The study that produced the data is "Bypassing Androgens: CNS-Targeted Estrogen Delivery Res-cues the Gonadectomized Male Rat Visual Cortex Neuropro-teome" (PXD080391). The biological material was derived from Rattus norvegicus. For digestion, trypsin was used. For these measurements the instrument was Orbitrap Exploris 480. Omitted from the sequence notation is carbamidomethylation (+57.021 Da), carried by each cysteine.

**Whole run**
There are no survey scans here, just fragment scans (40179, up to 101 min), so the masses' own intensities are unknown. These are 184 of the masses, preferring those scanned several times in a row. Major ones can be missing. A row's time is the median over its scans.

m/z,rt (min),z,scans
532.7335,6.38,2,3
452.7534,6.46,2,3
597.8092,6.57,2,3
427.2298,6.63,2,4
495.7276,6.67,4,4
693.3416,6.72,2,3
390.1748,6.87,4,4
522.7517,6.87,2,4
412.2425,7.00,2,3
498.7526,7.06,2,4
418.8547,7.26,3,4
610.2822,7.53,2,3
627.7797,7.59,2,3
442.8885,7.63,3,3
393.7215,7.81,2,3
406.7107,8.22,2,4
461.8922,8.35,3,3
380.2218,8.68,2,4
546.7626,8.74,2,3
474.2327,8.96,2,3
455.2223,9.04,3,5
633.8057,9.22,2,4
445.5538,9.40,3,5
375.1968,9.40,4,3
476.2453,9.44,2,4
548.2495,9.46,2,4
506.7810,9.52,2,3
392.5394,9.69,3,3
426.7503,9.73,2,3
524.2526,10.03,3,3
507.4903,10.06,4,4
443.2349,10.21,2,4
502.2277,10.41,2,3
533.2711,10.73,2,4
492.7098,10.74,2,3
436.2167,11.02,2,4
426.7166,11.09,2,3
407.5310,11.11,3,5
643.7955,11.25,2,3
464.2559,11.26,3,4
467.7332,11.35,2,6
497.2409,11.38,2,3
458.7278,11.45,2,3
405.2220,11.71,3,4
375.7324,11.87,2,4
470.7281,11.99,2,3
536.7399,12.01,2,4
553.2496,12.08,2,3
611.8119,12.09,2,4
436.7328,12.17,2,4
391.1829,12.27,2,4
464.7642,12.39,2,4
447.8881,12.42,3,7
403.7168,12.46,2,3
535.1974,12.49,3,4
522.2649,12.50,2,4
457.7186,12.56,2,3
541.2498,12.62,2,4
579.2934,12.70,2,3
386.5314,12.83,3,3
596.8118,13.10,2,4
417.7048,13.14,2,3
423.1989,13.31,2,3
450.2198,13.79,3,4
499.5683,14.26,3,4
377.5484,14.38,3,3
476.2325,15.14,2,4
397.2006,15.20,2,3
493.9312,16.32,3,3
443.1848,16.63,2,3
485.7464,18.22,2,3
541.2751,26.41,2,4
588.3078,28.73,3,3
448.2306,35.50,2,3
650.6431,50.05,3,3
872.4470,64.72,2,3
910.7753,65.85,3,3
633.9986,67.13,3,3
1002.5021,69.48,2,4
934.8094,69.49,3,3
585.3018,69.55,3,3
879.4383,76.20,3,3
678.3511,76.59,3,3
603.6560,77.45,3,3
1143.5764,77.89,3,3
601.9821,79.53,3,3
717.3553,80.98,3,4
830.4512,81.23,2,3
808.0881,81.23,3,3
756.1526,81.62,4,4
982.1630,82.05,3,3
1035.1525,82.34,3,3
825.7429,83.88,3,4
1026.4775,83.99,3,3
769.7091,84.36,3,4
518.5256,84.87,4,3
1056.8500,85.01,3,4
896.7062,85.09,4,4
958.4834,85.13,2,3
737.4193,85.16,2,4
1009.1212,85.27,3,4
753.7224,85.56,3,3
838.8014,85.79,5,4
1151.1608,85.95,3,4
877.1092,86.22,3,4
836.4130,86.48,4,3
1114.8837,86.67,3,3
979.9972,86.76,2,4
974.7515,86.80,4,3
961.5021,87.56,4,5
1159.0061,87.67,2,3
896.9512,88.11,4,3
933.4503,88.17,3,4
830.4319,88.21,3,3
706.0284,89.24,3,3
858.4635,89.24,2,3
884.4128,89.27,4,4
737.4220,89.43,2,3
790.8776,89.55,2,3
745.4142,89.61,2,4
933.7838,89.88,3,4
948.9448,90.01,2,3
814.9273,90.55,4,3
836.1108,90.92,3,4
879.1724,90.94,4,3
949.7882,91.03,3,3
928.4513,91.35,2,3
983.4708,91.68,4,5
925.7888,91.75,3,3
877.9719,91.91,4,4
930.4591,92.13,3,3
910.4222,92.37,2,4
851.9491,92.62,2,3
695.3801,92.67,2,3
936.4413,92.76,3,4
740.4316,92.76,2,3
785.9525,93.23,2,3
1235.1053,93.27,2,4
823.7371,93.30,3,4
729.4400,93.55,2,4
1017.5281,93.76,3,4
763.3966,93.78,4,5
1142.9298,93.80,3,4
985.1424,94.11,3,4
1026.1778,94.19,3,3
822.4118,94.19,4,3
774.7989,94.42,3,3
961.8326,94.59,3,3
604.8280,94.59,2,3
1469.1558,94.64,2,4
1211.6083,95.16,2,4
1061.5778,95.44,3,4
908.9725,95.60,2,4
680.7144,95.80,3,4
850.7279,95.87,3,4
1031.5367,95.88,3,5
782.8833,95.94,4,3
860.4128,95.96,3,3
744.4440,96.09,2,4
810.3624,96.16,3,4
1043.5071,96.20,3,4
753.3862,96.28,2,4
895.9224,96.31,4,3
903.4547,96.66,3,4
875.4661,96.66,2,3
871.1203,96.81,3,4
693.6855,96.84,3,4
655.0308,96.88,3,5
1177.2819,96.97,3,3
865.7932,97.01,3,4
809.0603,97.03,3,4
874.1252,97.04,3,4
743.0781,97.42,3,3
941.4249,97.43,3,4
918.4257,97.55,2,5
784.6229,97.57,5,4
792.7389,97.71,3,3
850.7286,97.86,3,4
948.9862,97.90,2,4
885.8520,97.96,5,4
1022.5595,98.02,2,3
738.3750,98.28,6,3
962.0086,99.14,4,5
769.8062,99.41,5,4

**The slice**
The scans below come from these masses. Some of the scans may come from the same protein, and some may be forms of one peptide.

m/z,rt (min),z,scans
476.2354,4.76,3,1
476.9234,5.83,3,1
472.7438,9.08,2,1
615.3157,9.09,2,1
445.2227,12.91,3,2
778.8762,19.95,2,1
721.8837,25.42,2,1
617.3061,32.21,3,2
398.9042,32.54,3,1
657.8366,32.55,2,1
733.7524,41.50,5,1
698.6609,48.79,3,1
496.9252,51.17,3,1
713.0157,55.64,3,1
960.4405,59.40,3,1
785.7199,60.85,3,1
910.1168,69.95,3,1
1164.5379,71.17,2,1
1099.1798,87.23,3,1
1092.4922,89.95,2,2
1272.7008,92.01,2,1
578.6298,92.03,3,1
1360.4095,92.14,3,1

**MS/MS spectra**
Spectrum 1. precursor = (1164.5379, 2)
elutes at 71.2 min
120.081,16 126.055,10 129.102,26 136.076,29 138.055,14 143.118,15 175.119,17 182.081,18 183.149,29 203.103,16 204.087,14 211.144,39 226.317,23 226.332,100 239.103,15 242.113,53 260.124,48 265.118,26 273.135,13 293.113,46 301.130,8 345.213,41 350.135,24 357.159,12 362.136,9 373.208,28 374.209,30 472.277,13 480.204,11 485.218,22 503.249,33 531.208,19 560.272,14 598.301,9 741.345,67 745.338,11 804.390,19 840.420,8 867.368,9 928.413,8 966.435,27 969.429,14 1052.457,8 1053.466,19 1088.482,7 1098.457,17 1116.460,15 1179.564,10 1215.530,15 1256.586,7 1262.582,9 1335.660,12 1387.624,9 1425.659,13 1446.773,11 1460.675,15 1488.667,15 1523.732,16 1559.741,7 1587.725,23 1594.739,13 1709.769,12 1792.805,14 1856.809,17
Fragment annotation: imm(F) = 120.081; y7 = 804.390; b8 = 867.368; b9 = 966.435; b10 = 1053.466; b14-64 = 1460.675
Possible peptides:
1) KSTGCDFAVSPNLM[Oxidation]PMQQIST, 0.85
2) other, 0.15

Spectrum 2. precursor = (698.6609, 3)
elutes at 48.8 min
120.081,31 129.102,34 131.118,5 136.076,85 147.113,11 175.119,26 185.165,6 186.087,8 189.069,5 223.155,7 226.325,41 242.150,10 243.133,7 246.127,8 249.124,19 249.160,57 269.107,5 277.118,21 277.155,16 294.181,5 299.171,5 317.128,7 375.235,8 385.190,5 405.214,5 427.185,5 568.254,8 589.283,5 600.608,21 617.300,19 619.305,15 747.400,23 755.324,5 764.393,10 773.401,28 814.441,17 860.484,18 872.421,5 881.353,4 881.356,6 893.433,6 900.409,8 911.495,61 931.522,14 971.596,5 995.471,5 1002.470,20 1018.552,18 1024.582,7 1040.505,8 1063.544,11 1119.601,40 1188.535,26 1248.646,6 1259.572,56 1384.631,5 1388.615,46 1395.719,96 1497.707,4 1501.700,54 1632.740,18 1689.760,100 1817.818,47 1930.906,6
Fragment annotation: imm(Y) = 136.076; y1 = 175.119; int. QG = 186.087; int. GM = 189.069; int. LQ = 242.150; int. LE = 243.133; a2 = 249.160; b2 = 277.155; int. LQG = 299.171; int. QGM = 317.128; b3 = 405.214; y7 = 617.300; y8 = 773.401; y19-18^2+ = 900.409; y11 = 1002.470; y13 = 1188.535; y14 = 1259.572; y15 = 1388.615; y16 = 1501.700; y17 = 1632.740; y18 = 1689.760; y19 = 1817.818; y20 = 1930.906
Possible peptides:
1) YLQGMLEAGEGGDRPGSGGSR, 0.99

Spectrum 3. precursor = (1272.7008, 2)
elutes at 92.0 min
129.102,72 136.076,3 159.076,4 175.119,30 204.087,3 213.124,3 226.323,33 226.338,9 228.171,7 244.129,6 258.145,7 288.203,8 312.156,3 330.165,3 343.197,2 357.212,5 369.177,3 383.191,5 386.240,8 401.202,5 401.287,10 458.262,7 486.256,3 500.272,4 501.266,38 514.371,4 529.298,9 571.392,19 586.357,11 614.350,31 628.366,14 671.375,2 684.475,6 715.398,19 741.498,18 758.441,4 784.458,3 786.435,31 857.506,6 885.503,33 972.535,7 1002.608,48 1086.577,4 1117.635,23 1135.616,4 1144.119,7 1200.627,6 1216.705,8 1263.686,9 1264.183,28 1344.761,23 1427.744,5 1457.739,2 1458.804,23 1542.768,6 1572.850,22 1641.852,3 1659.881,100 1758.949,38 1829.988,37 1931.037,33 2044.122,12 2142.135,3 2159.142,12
Fragment annotation: b2 = 159.076; y1 = 175.119; int. VK = 228.171; int. KD = 244.129; b3 = 258.145; y2 = 288.203; int. DLT-18 = 312.156; int. DLT = 330.165; int. VKD = 343.197; int. KDL = 357.212; b4 = 386.240; int. DLTA = 401.202; y3 = 401.287; int. KDLT = 458.262; b5 = 501.266; y4 = 514.371; y5 = 571.392; a6 = 586.357; b6 = 614.350; y12-18^2+ = 628.366; y6 = 684.475; b7 = 715.398; y7 = 741.498; a8 = 758.441; b8 = 786.435; a9 = 857.506; b9 = 885.503; b10 = 972.535; y9 = 1002.608; b11 = 1086.577; y10 = 1117.635; y22-17^2+ = 1135.616; y22^2+ = 1144.119; b12 = 1200.627; y11 = 1216.705; p-18^2+ = 1263.686; p-17^2+ = 1264.183; y13 = 1344.761; b15 = 1427.744; y14 = 1458.804; b16 = 1542.768; y15 = 1572.850; y16 = 1659.881; y17 = 1758.949; y18 = 1829.988; y19 = 1931.037; y20 = 2044.122; y21-17 = 2142.135; y21 = 2159.142
Possible peptides:
1) TGVKDLTAVSNNAGVDNFGLGLLLR, 0.90

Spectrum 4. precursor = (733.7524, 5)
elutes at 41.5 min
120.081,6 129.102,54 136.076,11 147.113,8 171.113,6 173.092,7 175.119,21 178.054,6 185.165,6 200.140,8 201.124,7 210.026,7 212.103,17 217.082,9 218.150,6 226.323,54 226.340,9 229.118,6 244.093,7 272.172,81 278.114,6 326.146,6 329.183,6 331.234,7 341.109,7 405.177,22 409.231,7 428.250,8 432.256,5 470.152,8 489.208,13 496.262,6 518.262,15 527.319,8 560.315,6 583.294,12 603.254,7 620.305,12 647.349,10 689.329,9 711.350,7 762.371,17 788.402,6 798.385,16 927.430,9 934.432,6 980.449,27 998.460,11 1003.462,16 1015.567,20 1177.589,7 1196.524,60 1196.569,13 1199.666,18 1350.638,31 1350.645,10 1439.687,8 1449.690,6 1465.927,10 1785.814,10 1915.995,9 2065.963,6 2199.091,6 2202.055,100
Fragment annotation: y1 = 175.119; b2 = 200.140; b3 = 329.183; y3 = 409.231; b4 = 428.250; y4 = 496.262; b5 = 527.319; y5 = 583.294; y20^3+ = 689.329; y6 = 711.350; y7 = 798.385; y8 = 927.430; y9-18 = 980.449; y9 = 998.460; y11 = 1196.569; y13 = 1350.638; y20 = 2065.963
Possible peptides:
1) AKEVVENEQTAASELDEGKASQPGPTAESQSSPHR, 0.90

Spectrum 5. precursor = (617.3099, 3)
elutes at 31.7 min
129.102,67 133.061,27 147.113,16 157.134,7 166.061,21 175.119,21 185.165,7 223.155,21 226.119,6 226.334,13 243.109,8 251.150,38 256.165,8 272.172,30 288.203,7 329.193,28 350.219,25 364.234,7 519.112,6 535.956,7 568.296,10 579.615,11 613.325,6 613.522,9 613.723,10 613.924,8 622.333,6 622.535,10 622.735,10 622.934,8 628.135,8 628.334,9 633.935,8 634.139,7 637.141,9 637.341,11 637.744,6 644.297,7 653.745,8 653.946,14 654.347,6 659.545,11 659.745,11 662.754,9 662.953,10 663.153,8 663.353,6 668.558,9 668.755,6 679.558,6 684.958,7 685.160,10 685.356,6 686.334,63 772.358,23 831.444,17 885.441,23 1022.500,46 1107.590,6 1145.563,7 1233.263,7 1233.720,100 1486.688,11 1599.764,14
Fragment annotation: y1 = 175.119; a2 = 223.155; b2 = 251.150; b3 = 364.234; y16^3+ = 579.615; y13^2+ = 686.334; y8 = 831.444; y11 = 1145.563; y14 = 1486.688; y15 = 1599.764
Possible peptides:
1) IHIDPEAQDGSPATSRR, 0.90

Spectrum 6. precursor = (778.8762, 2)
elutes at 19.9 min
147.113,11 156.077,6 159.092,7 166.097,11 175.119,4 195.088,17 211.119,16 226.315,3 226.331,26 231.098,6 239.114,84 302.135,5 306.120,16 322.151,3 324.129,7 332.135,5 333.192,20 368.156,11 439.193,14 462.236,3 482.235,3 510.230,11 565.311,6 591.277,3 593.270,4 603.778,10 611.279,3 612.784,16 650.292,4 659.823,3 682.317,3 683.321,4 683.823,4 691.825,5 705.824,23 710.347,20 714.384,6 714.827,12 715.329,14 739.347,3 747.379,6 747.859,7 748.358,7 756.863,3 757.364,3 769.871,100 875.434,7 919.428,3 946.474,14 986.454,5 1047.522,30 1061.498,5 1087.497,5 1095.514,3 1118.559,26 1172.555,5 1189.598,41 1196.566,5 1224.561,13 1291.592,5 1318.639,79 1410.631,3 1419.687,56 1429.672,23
Fragment annotation: y1 = 147.113; imm(W) = 159.092; a2 = 211.119; int. TE = 231.098; b2 = 239.114; int. TEA = 302.135; y2 = 333.192; b3 = 368.156; b4 = 439.193; y3 = 462.236; a5 = 482.235; b5 = 510.230; y4 = 591.277; b6-18 = 593.270; b11-18^2+ = 603.778; b6 = 611.279; b11^2+ = 612.784; y11^2+ = 659.823; b7 = 682.317; b12^2+ = 705.824; y12^2+ = 710.347; y5 = 747.379; p-18^2+ = 769.871; y6 = 875.434; y7 = 946.474; y8 = 1047.522; b10 = 1095.514; y9 = 1118.559; y10 = 1189.598; a11 = 1196.566; b11 = 1224.561; y11 = 1318.639; b12 = 1410.631; y12 = 1419.687
Possible peptides:
1) HTEAATAQREEWK, 0.99

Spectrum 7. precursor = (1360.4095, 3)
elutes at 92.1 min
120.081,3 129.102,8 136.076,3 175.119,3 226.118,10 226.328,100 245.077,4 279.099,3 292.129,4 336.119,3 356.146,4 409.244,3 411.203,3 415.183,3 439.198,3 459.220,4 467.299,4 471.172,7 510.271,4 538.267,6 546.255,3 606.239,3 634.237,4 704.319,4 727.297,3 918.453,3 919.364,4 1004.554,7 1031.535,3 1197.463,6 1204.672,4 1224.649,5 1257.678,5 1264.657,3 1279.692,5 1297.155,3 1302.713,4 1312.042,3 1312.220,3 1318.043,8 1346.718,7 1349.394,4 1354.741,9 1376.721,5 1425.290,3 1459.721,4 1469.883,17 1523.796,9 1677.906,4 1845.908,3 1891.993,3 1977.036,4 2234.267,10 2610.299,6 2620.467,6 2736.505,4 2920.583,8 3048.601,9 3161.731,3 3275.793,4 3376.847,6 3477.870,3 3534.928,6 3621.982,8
Fragment annotation: y1-18 = 129.102; imm(Y) = 136.076; b2-18 = 226.118; y3 = 409.244; b5 = 459.220; b6 = 546.255; b8 = 704.319; b10 = 918.453; b11 = 1031.535; b25-17^2+ = 1297.155; p-17^3+ = 1354.741; b15 = 1459.721; y12 = 1469.883; b18 = 1845.908; y19 = 2234.267; b25 = 2610.299; y22 = 2620.467; y27 = 3161.731
Possible peptides:
1) KDGSASGTTLLEALDCILPPTRPTDKPLRLPLQDVYK, 0.90
Another precursor seems to contribute: YGAFVKPAAVTVGDFPEEDYGLDEM [z=2] - y2 = 279.099; b3 = 292.129; b4 = 439.198; b5 = 538.267; y6 = 727.297; b10 = 1004.554; y10 = 1197.463; b12 = 1204.672; b14 = 1376.721; b15 = 1523.796

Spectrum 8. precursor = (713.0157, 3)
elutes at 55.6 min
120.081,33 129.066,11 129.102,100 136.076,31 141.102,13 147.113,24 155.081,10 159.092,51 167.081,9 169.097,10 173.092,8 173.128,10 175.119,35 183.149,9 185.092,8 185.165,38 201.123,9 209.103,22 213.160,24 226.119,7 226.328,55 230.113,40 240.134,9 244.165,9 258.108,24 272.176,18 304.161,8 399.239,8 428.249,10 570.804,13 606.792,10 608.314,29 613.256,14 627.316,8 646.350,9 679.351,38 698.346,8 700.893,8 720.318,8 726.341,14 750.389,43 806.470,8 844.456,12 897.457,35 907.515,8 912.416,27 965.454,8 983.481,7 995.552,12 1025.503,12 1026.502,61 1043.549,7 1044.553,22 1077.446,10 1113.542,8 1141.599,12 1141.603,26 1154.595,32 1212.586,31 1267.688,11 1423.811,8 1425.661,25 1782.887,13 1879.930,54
Fragment annotation: imm(F) = 120.081; imm(Y) = 136.076; y1 = 175.119; a2 = 230.113; b2 = 258.108; y5 = 608.314; b6 = 613.256; y17^3+ = 627.316; y6 = 679.351; y7 = 750.389; y8 = 897.457; y9 = 1026.502; y10 = 1154.595; y11 = 1267.688; y16 = 1782.887; y17 = 1879.930
Possible peptides:
1) QEPGSNQEIKEFAAGYNVR, 0.99

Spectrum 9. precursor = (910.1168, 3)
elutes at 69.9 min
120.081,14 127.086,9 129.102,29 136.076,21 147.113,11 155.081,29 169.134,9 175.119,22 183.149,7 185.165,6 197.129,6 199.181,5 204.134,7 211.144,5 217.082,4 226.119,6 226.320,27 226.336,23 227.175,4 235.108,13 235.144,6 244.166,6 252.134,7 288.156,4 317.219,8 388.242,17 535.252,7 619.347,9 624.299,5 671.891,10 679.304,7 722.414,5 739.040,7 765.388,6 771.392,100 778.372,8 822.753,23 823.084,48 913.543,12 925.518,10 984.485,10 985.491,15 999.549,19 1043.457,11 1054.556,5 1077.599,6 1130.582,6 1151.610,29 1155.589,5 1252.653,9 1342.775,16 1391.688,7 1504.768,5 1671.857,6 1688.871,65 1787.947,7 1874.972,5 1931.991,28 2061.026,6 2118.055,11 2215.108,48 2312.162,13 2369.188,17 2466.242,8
Fragment annotation: imm(F) = 120.081; imm(Y) = 136.076; y1 = 175.119; a2 = 235.108; int. PGP = 252.134; y3 = 388.242; int. PGPPGE = 535.252; y25^3+ = 822.753; y25^3+ isotope = 823.084; y16-17 = 1671.857; y16 = 1688.871; y17 = 1787.947; y18 = 1874.972; y19 = 1931.991; y20 = 2061.026; y21 = 2118.055; y22 = 2215.108; y23 = 2312.162; y24 = 2369.188; y25 = 2466.242
Possible peptides:
1) DFPGPPGEGSVPGPGVVSYTTVQDGRR, 0.99

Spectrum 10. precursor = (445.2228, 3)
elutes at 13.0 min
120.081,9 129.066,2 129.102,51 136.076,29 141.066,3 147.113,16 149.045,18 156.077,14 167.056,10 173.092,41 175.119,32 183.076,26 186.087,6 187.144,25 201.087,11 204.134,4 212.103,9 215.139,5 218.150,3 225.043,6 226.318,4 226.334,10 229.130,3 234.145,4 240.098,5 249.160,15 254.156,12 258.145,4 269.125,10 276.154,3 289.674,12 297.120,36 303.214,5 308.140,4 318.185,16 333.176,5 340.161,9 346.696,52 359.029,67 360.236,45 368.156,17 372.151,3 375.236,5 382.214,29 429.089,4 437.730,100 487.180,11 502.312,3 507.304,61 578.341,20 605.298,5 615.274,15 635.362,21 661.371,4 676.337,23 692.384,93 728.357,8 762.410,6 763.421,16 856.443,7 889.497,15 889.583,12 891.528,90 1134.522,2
Fragment annotation: b3-18^2+ = 120.081; y1-18 = 129.102; y1 = 147.113; y2 = 303.214; y4 = 502.312; y10 = 1134.522
Possible peptides:
1) AKGDAEEMAQRK, 0.90

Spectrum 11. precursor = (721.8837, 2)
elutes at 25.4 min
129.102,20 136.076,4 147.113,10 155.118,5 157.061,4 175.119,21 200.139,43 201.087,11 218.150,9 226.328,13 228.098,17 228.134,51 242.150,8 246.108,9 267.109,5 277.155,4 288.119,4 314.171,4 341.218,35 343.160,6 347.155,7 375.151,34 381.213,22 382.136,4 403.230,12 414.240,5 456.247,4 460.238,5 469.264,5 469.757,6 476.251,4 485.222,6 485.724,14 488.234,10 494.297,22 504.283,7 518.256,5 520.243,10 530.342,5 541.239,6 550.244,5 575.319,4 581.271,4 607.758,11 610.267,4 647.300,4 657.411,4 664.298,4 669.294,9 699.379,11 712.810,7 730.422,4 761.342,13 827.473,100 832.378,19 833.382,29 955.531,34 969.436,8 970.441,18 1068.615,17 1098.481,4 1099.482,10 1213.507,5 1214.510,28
Fragment annotation: y1-18 = 129.102; y1 = 147.113; b2-18 = 157.061; b3-18 = 228.098; b3 = 246.108; int. SAE = 288.119; int. AEI = 314.171; a4 = 347.155; b4 = 375.151; y7^2+ = 414.240; a5 = 460.238; y8-18^2+ = 469.264; y8-17^2+ = 469.757; b5 = 488.234; y4 = 530.342; y6 = 730.422; y7 = 827.473; y8 = 955.531; y9 = 1068.615
Possible peptides:
1) SSAEIQPAEQVRK, 0.99
Another precursor seems to contribute: NIDEHANEDVER [z=2] - y1 = 175.119; b2 = 228.134; b3 = 343.160; y3 = 403.230; y4 = 518.256; y5 = 647.300; y6 = 761.342; y7 = 832.378; y8 = 969.436; y9 = 1098.481; y10 = 1213.507

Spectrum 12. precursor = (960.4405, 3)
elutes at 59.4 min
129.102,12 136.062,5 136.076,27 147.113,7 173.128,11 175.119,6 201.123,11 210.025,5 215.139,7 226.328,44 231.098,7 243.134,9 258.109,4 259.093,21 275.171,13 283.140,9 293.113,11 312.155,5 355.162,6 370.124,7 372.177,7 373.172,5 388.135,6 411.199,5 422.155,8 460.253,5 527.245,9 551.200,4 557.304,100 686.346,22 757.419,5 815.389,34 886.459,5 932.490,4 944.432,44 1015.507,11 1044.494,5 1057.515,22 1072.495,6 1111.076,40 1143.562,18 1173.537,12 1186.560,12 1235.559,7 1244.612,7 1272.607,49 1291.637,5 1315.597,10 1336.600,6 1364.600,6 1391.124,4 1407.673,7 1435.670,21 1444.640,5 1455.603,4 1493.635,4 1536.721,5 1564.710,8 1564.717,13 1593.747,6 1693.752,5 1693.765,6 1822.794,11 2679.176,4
Fragment annotation: y1-18 = 129.102; imm(Y) = 136.076; y1 = 147.113; a2 = 173.128; b2 = 201.123; int. TI = 215.139; int. TE = 231.098; int. EL = 243.134; int. EQ = 258.109; int. EE = 259.093; y3 = 275.171; int. PGQ = 283.140; int. EY = 293.113; b3-18 = 312.155; int. EEE-18 = 370.124; int. EEL = 372.177; int. EEE = 388.135; int. PGQGA = 411.199; int. EYE = 422.155; y5 = 460.253; int. EYEE = 551.200; y6 = 557.304; y7 = 686.346; b7 = 757.419; y8 = 815.389; b8 = 886.459; y9 = 944.432; b9 = 1015.507; y10 = 1057.515; b10 = 1143.562; y11 = 1186.560; a11 = 1244.612; b11 = 1272.607; y12 = 1315.597; a12 = 1407.673; b12 = 1435.670; y13 = 1444.640; a13 = 1536.721; b13 = 1564.710; b14 = 1693.752; b15 = 1822.794; y23 = 2679.176
Possible peptides:
1) VTEGTIREEQEYEEELEEEPGQGAK, 0.99

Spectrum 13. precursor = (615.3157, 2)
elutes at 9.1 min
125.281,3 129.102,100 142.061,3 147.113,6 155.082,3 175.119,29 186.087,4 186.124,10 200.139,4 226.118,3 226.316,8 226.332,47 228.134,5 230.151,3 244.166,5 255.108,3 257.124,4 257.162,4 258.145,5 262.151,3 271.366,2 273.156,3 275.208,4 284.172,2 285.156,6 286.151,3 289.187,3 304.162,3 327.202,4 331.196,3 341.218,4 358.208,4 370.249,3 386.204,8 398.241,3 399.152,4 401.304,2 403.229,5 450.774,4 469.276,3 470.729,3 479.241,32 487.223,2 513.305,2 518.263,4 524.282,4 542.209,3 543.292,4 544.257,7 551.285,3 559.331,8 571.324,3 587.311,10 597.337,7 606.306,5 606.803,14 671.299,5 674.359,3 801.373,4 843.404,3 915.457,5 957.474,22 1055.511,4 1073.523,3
Fragment annotation: y1 = 175.119; b3 = 273.156; y2-18 = 286.151; y2 = 304.162; int. PGED = 399.152; y8-17^2+ = 470.729; y8^2+ = 479.241; y9^2+ = 543.292; y4 = 559.331; p-18^2+ = 606.306; p-17^2+ = 606.803; b7 = 671.299; y5 = 674.359; y8 = 957.474; b10 = 1055.511
Possible peptides:
1) SGKPGEDVRER, 0.98

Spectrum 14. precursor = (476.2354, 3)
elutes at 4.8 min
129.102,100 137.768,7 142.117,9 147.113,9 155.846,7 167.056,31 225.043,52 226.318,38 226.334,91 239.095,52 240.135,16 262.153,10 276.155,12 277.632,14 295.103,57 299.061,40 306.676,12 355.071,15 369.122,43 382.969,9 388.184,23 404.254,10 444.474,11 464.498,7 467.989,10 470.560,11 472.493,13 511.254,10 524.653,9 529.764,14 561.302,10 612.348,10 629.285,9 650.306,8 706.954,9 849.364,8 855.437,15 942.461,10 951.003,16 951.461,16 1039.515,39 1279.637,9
Fragment annotation: y1-18 = 129.102; y1 = 147.113; y4-18^2+ = 262.153; y2 = 276.155; b6-18^2+ = 277.632; y5^2+ = 306.676; b4 = 388.184; y3 = 404.254; p-17^3+ = 470.560; y10-18^2+ = 511.254; y5 = 612.348; b7 = 629.285; y8 = 855.437; y9 = 942.461; y10 = 1039.515
Possible peptides:
1) KGSDPSGADAHKEK, 0.99

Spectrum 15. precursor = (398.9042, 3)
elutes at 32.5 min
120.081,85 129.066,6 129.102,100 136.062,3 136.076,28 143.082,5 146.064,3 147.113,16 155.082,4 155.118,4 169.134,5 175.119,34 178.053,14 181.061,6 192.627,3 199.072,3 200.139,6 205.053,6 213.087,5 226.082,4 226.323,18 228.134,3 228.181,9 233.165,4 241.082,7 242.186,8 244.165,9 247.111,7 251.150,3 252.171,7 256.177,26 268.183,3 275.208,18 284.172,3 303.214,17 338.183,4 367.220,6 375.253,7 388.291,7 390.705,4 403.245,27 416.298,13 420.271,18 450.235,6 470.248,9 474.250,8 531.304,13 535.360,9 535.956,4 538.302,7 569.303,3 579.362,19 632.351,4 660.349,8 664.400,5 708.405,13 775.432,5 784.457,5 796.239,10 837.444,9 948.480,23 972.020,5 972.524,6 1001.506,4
Fragment annotation: b2-17^2+ = 120.081; y1-18 = 129.102; y1 = 147.113; a2 = 228.181; b2 = 256.177; y4^2+ = 268.183; y2 = 275.208; a3 = 375.253; y3 = 388.291; b3 = 403.245; b4 = 531.304; y4 = 535.360; a5 = 632.351; b5 = 660.349; y5 = 664.400; y6-17 = 775.432
Possible peptides:
1) RVFQEFIKK, 0.99
Another precursor seems to contribute: ENLKAAQEEYIKR [z=4] - y1 = 175.119; y2 = 303.214; y3 = 416.298; y4 = 579.362; y5 = 708.405; y6 = 837.444

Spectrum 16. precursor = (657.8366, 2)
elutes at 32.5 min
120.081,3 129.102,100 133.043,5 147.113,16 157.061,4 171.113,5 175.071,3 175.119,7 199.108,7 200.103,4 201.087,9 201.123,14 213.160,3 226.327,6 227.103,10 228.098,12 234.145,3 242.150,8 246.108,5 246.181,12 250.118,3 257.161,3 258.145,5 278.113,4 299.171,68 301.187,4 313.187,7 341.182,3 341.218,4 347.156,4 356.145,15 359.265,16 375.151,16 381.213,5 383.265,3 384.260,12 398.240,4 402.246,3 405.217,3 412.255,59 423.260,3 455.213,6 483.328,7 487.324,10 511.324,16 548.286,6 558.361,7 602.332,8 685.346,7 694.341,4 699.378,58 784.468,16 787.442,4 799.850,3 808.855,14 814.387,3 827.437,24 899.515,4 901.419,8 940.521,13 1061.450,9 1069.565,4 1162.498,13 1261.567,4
Relative to scan 11, this peptide measures about 128.09 Da lighter. Recurring here: that scan's b3 and b4. Moved by the same mass: scan 11's y4 to 402.246 (y3 here), y6 to 602.332 (y5 here), y7 to 699.378 (y6 here), y8 to 827.437 (y7 here), y9 to 940.521 (y8 here).
Fragment annotation: b2-18 = 157.061; b2 = 175.071; y1 = 175.119; b3-18 = 228.098; b3 = 246.108; y2-17 = 257.161; a4 = 347.156; b4 = 375.151; y3 = 402.246; y7-18^2+ = 405.217; y5 = 602.332; y6 = 699.378; y7 = 827.437; y8 = 940.521; y9 = 1069.565
Possible peptides:
1) SSAEIQPAEQVR, 0.99
Another precursor seems to contribute: EVKPEEVTCSEHCLQK [z=3] - y1 = 147.113; y4 = 548.286; y5 = 685.346; y6 = 814.387; y7 = 901.419; y8 = 1061.450; y9 = 1162.498; y10 = 1261.567

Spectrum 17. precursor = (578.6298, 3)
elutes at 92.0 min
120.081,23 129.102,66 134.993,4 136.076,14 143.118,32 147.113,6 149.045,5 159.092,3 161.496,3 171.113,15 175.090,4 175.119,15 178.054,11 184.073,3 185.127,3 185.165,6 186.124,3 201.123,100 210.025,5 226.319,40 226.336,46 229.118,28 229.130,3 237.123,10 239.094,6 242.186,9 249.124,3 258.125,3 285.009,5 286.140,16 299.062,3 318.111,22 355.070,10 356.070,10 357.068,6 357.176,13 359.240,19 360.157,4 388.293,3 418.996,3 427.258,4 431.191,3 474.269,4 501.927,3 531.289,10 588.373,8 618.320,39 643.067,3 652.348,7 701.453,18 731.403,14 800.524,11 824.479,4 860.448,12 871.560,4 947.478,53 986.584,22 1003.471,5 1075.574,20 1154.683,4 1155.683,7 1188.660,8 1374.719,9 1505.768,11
Fragment annotation: y1 = 175.119; int. LA = 185.127; a2 = 201.123; b2 = 229.118; y2-17 = 229.130; int. LK = 242.186; int. GDL = 286.140; int. MAD = 318.111; int. GDLA = 357.176; y3 = 359.240; b3 = 360.157; b4 = 431.191; y4 = 474.269; y5 = 531.289; y6 = 618.320; y12^2+ = 652.348; y7 = 731.403; y8 = 860.448; y9 = 947.478; b9 = 1003.471; y10 = 1075.574; y11 = 1188.660; y13 = 1374.719; y14 = 1505.768
Possible peptides:
1) DLMADLKSEISGDLAR, 0.99

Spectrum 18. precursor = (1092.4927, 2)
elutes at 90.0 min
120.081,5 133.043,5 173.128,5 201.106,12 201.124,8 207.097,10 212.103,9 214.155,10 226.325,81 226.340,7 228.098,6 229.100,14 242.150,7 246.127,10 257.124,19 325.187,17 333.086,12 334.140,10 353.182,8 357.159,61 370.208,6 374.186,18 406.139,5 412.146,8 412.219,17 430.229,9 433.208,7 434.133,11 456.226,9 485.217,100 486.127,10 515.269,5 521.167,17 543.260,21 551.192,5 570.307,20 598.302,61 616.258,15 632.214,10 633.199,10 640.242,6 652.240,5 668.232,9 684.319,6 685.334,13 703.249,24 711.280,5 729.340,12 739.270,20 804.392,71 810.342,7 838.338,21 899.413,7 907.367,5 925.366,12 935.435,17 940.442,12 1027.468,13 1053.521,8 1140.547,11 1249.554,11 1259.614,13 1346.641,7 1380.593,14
Fragment annotation: imm(F) = 120.081; imm(C(cam)) = 133.043; y2 = 207.097; b3-18 = 228.098; int. PNL = 325.187; int. GCD = 333.086; int. DFA = 334.140; int. PMQ = 357.159; int. QQI = 370.208; b4 = 406.139; int. SPNL = 412.219; y4-18 = 430.229; int. DFAV = 433.208; int. TGCD = 434.133; int. PNLM = 456.226; int. PMQQ = 485.217; b5 = 521.167; int. PMQQI = 598.302; a6 = 640.242; b6 = 668.232; int. PNLMPM = 684.319; int. PMQQIS = 685.334; a7 = 711.280; b7 = 739.270; y7 = 804.392; a8 = 810.342; b8 = 838.338; b9-18 = 907.367; b9 = 925.366; y8 = 935.435; b12 = 1249.554; y11 = 1259.614; y12 = 1346.641; b13 = 1380.593
Possible peptides:
1) STGCDFAVSPNLMPMQQIST, 0.90

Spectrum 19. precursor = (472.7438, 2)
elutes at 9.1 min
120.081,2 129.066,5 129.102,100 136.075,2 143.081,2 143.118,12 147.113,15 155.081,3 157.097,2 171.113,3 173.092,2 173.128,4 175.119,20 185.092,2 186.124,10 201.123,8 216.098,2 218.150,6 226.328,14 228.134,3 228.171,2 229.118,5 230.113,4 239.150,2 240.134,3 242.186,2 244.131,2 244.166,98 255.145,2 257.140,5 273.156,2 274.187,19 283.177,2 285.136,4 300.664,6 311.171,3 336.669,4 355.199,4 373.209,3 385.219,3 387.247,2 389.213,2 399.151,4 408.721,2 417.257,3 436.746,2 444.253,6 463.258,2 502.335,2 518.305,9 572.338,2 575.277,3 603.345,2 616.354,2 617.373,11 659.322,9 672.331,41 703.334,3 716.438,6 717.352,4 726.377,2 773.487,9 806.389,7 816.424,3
Relative to scan 13, this peptide measures about 285.14 Da lighter. Recurring here: that scan's b3 and y1. Moved by the same mass, divided by the ion's charge: scan 13's y4 to 274.187 (y2 here), y5 to 389.213 (y3 here), y8 to 672.331 (y6 here), y8^2+ to 336.669 (y6^2+ here).
Fragment annotation: y1 = 175.119; b3-18 = 255.145; b3 = 273.156; y2 = 274.187; y6^2+ = 336.669; y3 = 389.213; y5 = 575.277; y6 = 672.331
Possible peptides:
1) SGKPGEDVR, 0.99
Another precursor seems to contribute: GATVVTGGKR [z=2] - b2 = 129.066; b3 = 230.113; y4 = 417.257; y5 = 518.305; y6 = 617.373; y7 = 716.438

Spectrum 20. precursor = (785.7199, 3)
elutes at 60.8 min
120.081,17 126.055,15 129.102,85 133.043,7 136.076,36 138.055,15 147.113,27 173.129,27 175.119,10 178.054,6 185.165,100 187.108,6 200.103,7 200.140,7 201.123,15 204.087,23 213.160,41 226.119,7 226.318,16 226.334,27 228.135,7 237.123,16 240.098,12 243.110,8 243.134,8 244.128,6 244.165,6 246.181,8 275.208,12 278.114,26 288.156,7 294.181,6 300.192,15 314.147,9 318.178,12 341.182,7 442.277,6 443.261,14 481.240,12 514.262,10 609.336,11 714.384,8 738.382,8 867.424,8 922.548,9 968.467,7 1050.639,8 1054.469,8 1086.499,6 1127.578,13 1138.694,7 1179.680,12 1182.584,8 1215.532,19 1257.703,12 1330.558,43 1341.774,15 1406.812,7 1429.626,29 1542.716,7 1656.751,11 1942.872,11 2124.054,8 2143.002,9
Fragment annotation: y1-18 = 129.102; imm(C(cam)) = 133.043; imm(Y) = 136.076; y1 = 147.113; int. SL-28 = 173.129; a2 = 185.165; int. VS = 187.108; int. AQ = 200.103; int. NL-28 = 200.140; int. SL = 201.123; b2 = 213.160; int. NL = 228.135; int. QN = 243.110; y2-17 = 244.128; int. SLS = 288.156; b3 = 300.192; int. AQN = 314.147; y3 = 318.178; y4 = 481.240; y5 = 609.336; y6 = 738.382; y7 = 867.424; y8 = 968.467; y10 = 1215.532; y11 = 1330.558; y12 = 1429.626; y13 = 1542.716; y14 = 1656.751; y17 = 1942.872; y19 = 2143.002
Possible peptides:
1) LVSLSAQNLVDCSTEEKYGNK, 0.99

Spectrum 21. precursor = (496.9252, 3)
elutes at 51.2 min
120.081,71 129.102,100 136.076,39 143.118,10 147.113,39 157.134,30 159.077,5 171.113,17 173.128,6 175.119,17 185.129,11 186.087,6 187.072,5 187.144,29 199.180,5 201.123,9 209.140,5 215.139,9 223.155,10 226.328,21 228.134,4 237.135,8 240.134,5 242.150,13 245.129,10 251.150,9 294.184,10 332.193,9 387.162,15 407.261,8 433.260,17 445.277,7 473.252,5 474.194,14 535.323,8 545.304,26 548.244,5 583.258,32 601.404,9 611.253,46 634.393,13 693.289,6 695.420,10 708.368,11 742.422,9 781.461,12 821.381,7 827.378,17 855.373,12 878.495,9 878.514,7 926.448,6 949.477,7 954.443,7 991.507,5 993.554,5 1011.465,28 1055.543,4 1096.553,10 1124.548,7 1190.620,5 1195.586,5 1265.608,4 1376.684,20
Fragment annotation: imm(F) = 120.081; y1-18 = 129.102; y1 = 147.113; int. GLA = 242.150; y2 = 294.184; b3 = 387.162; b4 = 474.194; y5 = 535.323; a5 = 583.258; b5 = 611.253; y6 = 634.393; y7 = 781.461; a7 = 827.378; b7 = 855.373; y8 = 878.514; a8 = 926.448; b8 = 954.443; b9 = 1011.465; a10 = 1096.553; b10 = 1124.548; b11 = 1195.586
Possible peptides:
1) RDDSHPFVGLAFK, 0.99

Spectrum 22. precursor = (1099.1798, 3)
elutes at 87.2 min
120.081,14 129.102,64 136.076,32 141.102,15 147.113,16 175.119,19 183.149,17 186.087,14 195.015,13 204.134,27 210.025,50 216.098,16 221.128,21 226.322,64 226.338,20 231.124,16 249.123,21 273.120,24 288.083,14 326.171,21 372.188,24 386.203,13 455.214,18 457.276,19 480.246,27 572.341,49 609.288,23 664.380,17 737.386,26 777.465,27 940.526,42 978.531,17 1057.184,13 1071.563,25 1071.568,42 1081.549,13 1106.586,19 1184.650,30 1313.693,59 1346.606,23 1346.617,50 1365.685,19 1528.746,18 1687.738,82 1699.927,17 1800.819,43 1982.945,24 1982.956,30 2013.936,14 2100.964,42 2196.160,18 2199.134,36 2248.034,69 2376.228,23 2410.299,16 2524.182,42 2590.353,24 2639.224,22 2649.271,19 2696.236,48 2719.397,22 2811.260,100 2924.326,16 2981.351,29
Fragment annotation: none made
Possible peptides: unknown

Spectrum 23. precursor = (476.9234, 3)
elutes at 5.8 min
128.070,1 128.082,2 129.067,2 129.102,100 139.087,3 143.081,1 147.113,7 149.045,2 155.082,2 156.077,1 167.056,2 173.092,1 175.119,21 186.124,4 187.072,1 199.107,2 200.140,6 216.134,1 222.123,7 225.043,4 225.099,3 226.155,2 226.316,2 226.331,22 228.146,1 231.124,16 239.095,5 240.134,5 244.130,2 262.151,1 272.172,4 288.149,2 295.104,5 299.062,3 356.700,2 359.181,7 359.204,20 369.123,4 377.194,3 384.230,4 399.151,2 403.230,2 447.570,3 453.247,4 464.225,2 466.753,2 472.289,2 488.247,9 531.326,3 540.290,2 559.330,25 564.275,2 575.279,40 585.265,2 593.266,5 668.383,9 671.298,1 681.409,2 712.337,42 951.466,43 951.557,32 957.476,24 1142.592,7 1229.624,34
Compared with scan 13, the neutral mass is about 199.13 Da heavier. Shared peaks include that scan's y1, y4 and y8. Moved by the same mass: that scan's b3 to 472.289 (b5 here).
Fragment annotation: y1 = 175.119; b2 = 200.140; y3-17^2+ = 222.123; int. PGED = 399.151; y12^3+ = 453.247; b5 = 472.289; y4 = 559.330; y8 = 957.476; y10 = 1142.592; y11 = 1229.624
Possible peptides:
1) AKSGKPGEDVRER, 0.90

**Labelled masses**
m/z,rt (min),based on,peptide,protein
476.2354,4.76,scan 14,KGSDPSGADAHKEK,Epb41l2
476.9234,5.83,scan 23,AKSGKPGEDVRER,Oxct1
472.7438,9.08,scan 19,SGKPGEDVR,Oxct1
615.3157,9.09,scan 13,SGKPGEDVRER,Oxct1
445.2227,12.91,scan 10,AKGDAEEMAQRK,Epb41l2
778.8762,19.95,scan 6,HTEAATAQREEWK,Hnrnpd
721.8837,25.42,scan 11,SSAEIQPAEQVRK,Epb41l2
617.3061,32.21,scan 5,IHIDPEAQDGSPATSRR,Pdlim4
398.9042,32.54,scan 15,RVFQEFIKK,Anxa6
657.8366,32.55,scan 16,SSAEIQPAEQVR,Epb41l2
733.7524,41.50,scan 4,AKEVVENEQTAASELDEGKASQPGPTAESQSSPHR,Epb41l2
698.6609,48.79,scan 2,YLQGMLEAGEGGDRPGSGGSR,Pdlim4
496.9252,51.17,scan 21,RDDSHPFVGLAFK,Gfm1
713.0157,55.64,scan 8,QEPGSNQEIKEFAAGYNVR,Gpx4
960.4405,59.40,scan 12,VTEGTIREEQEYEEELEEEPGQGAK,Epb41l2
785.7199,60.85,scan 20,LVSLSAQNLVDCSTEEKYGNK,Ctss
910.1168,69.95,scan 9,DFPGPPGEGSVPGPGVVSYTTVQDGRR,Epb41l2
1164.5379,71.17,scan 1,KSTGCDFAVSPNLM[Oxidation]PMQQIST,Oxct1
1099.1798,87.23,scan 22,not assigned,-
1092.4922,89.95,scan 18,STGCDFAVSPNLMPMQQIST,Oxct1
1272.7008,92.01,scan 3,TGVKDLTAVSNNAGVDNFGLGLLLR,Oxct1
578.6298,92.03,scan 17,DLMADLKSEISGDLAR,Anxa6
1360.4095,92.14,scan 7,KDGSASGTTLLEALDCILPPTRPTDKPLRLPLQDVYK,Eef1a1

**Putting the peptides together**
- Scans 1, 3, 13, 18, 19 and 23: 6 peptides of Succinyl-CoA:3-ketoacid coenzyme A transferase 1, mitochondrial (Oxct1, B2GV06). These scans cover residues 80-104, 292-304 and 500-520 of its 520 residues.
- Scans 2 and 5: 2 peptides of PDZ and LIM domain protein 4 (Pdlim4, P36202). These scans cover residues 101-117 and 213-233 of its 330 residues.
- Scans 4, 9, 10, 11, 12, 14 and 16: 7 peptides of Erythrocyte membrane protein band 4.1-like 2 (Epb41l2, A0A0G2K162). These scans cover residues 13-61, 125-136, 153-165, 561-587 and 805-829 of its 1048 residues.
- Scans 15 and 17: 2 peptides of Annexin A6 (Anxa6, P48037). These scans cover residues 412-427 and 561-569 of its 673 residues.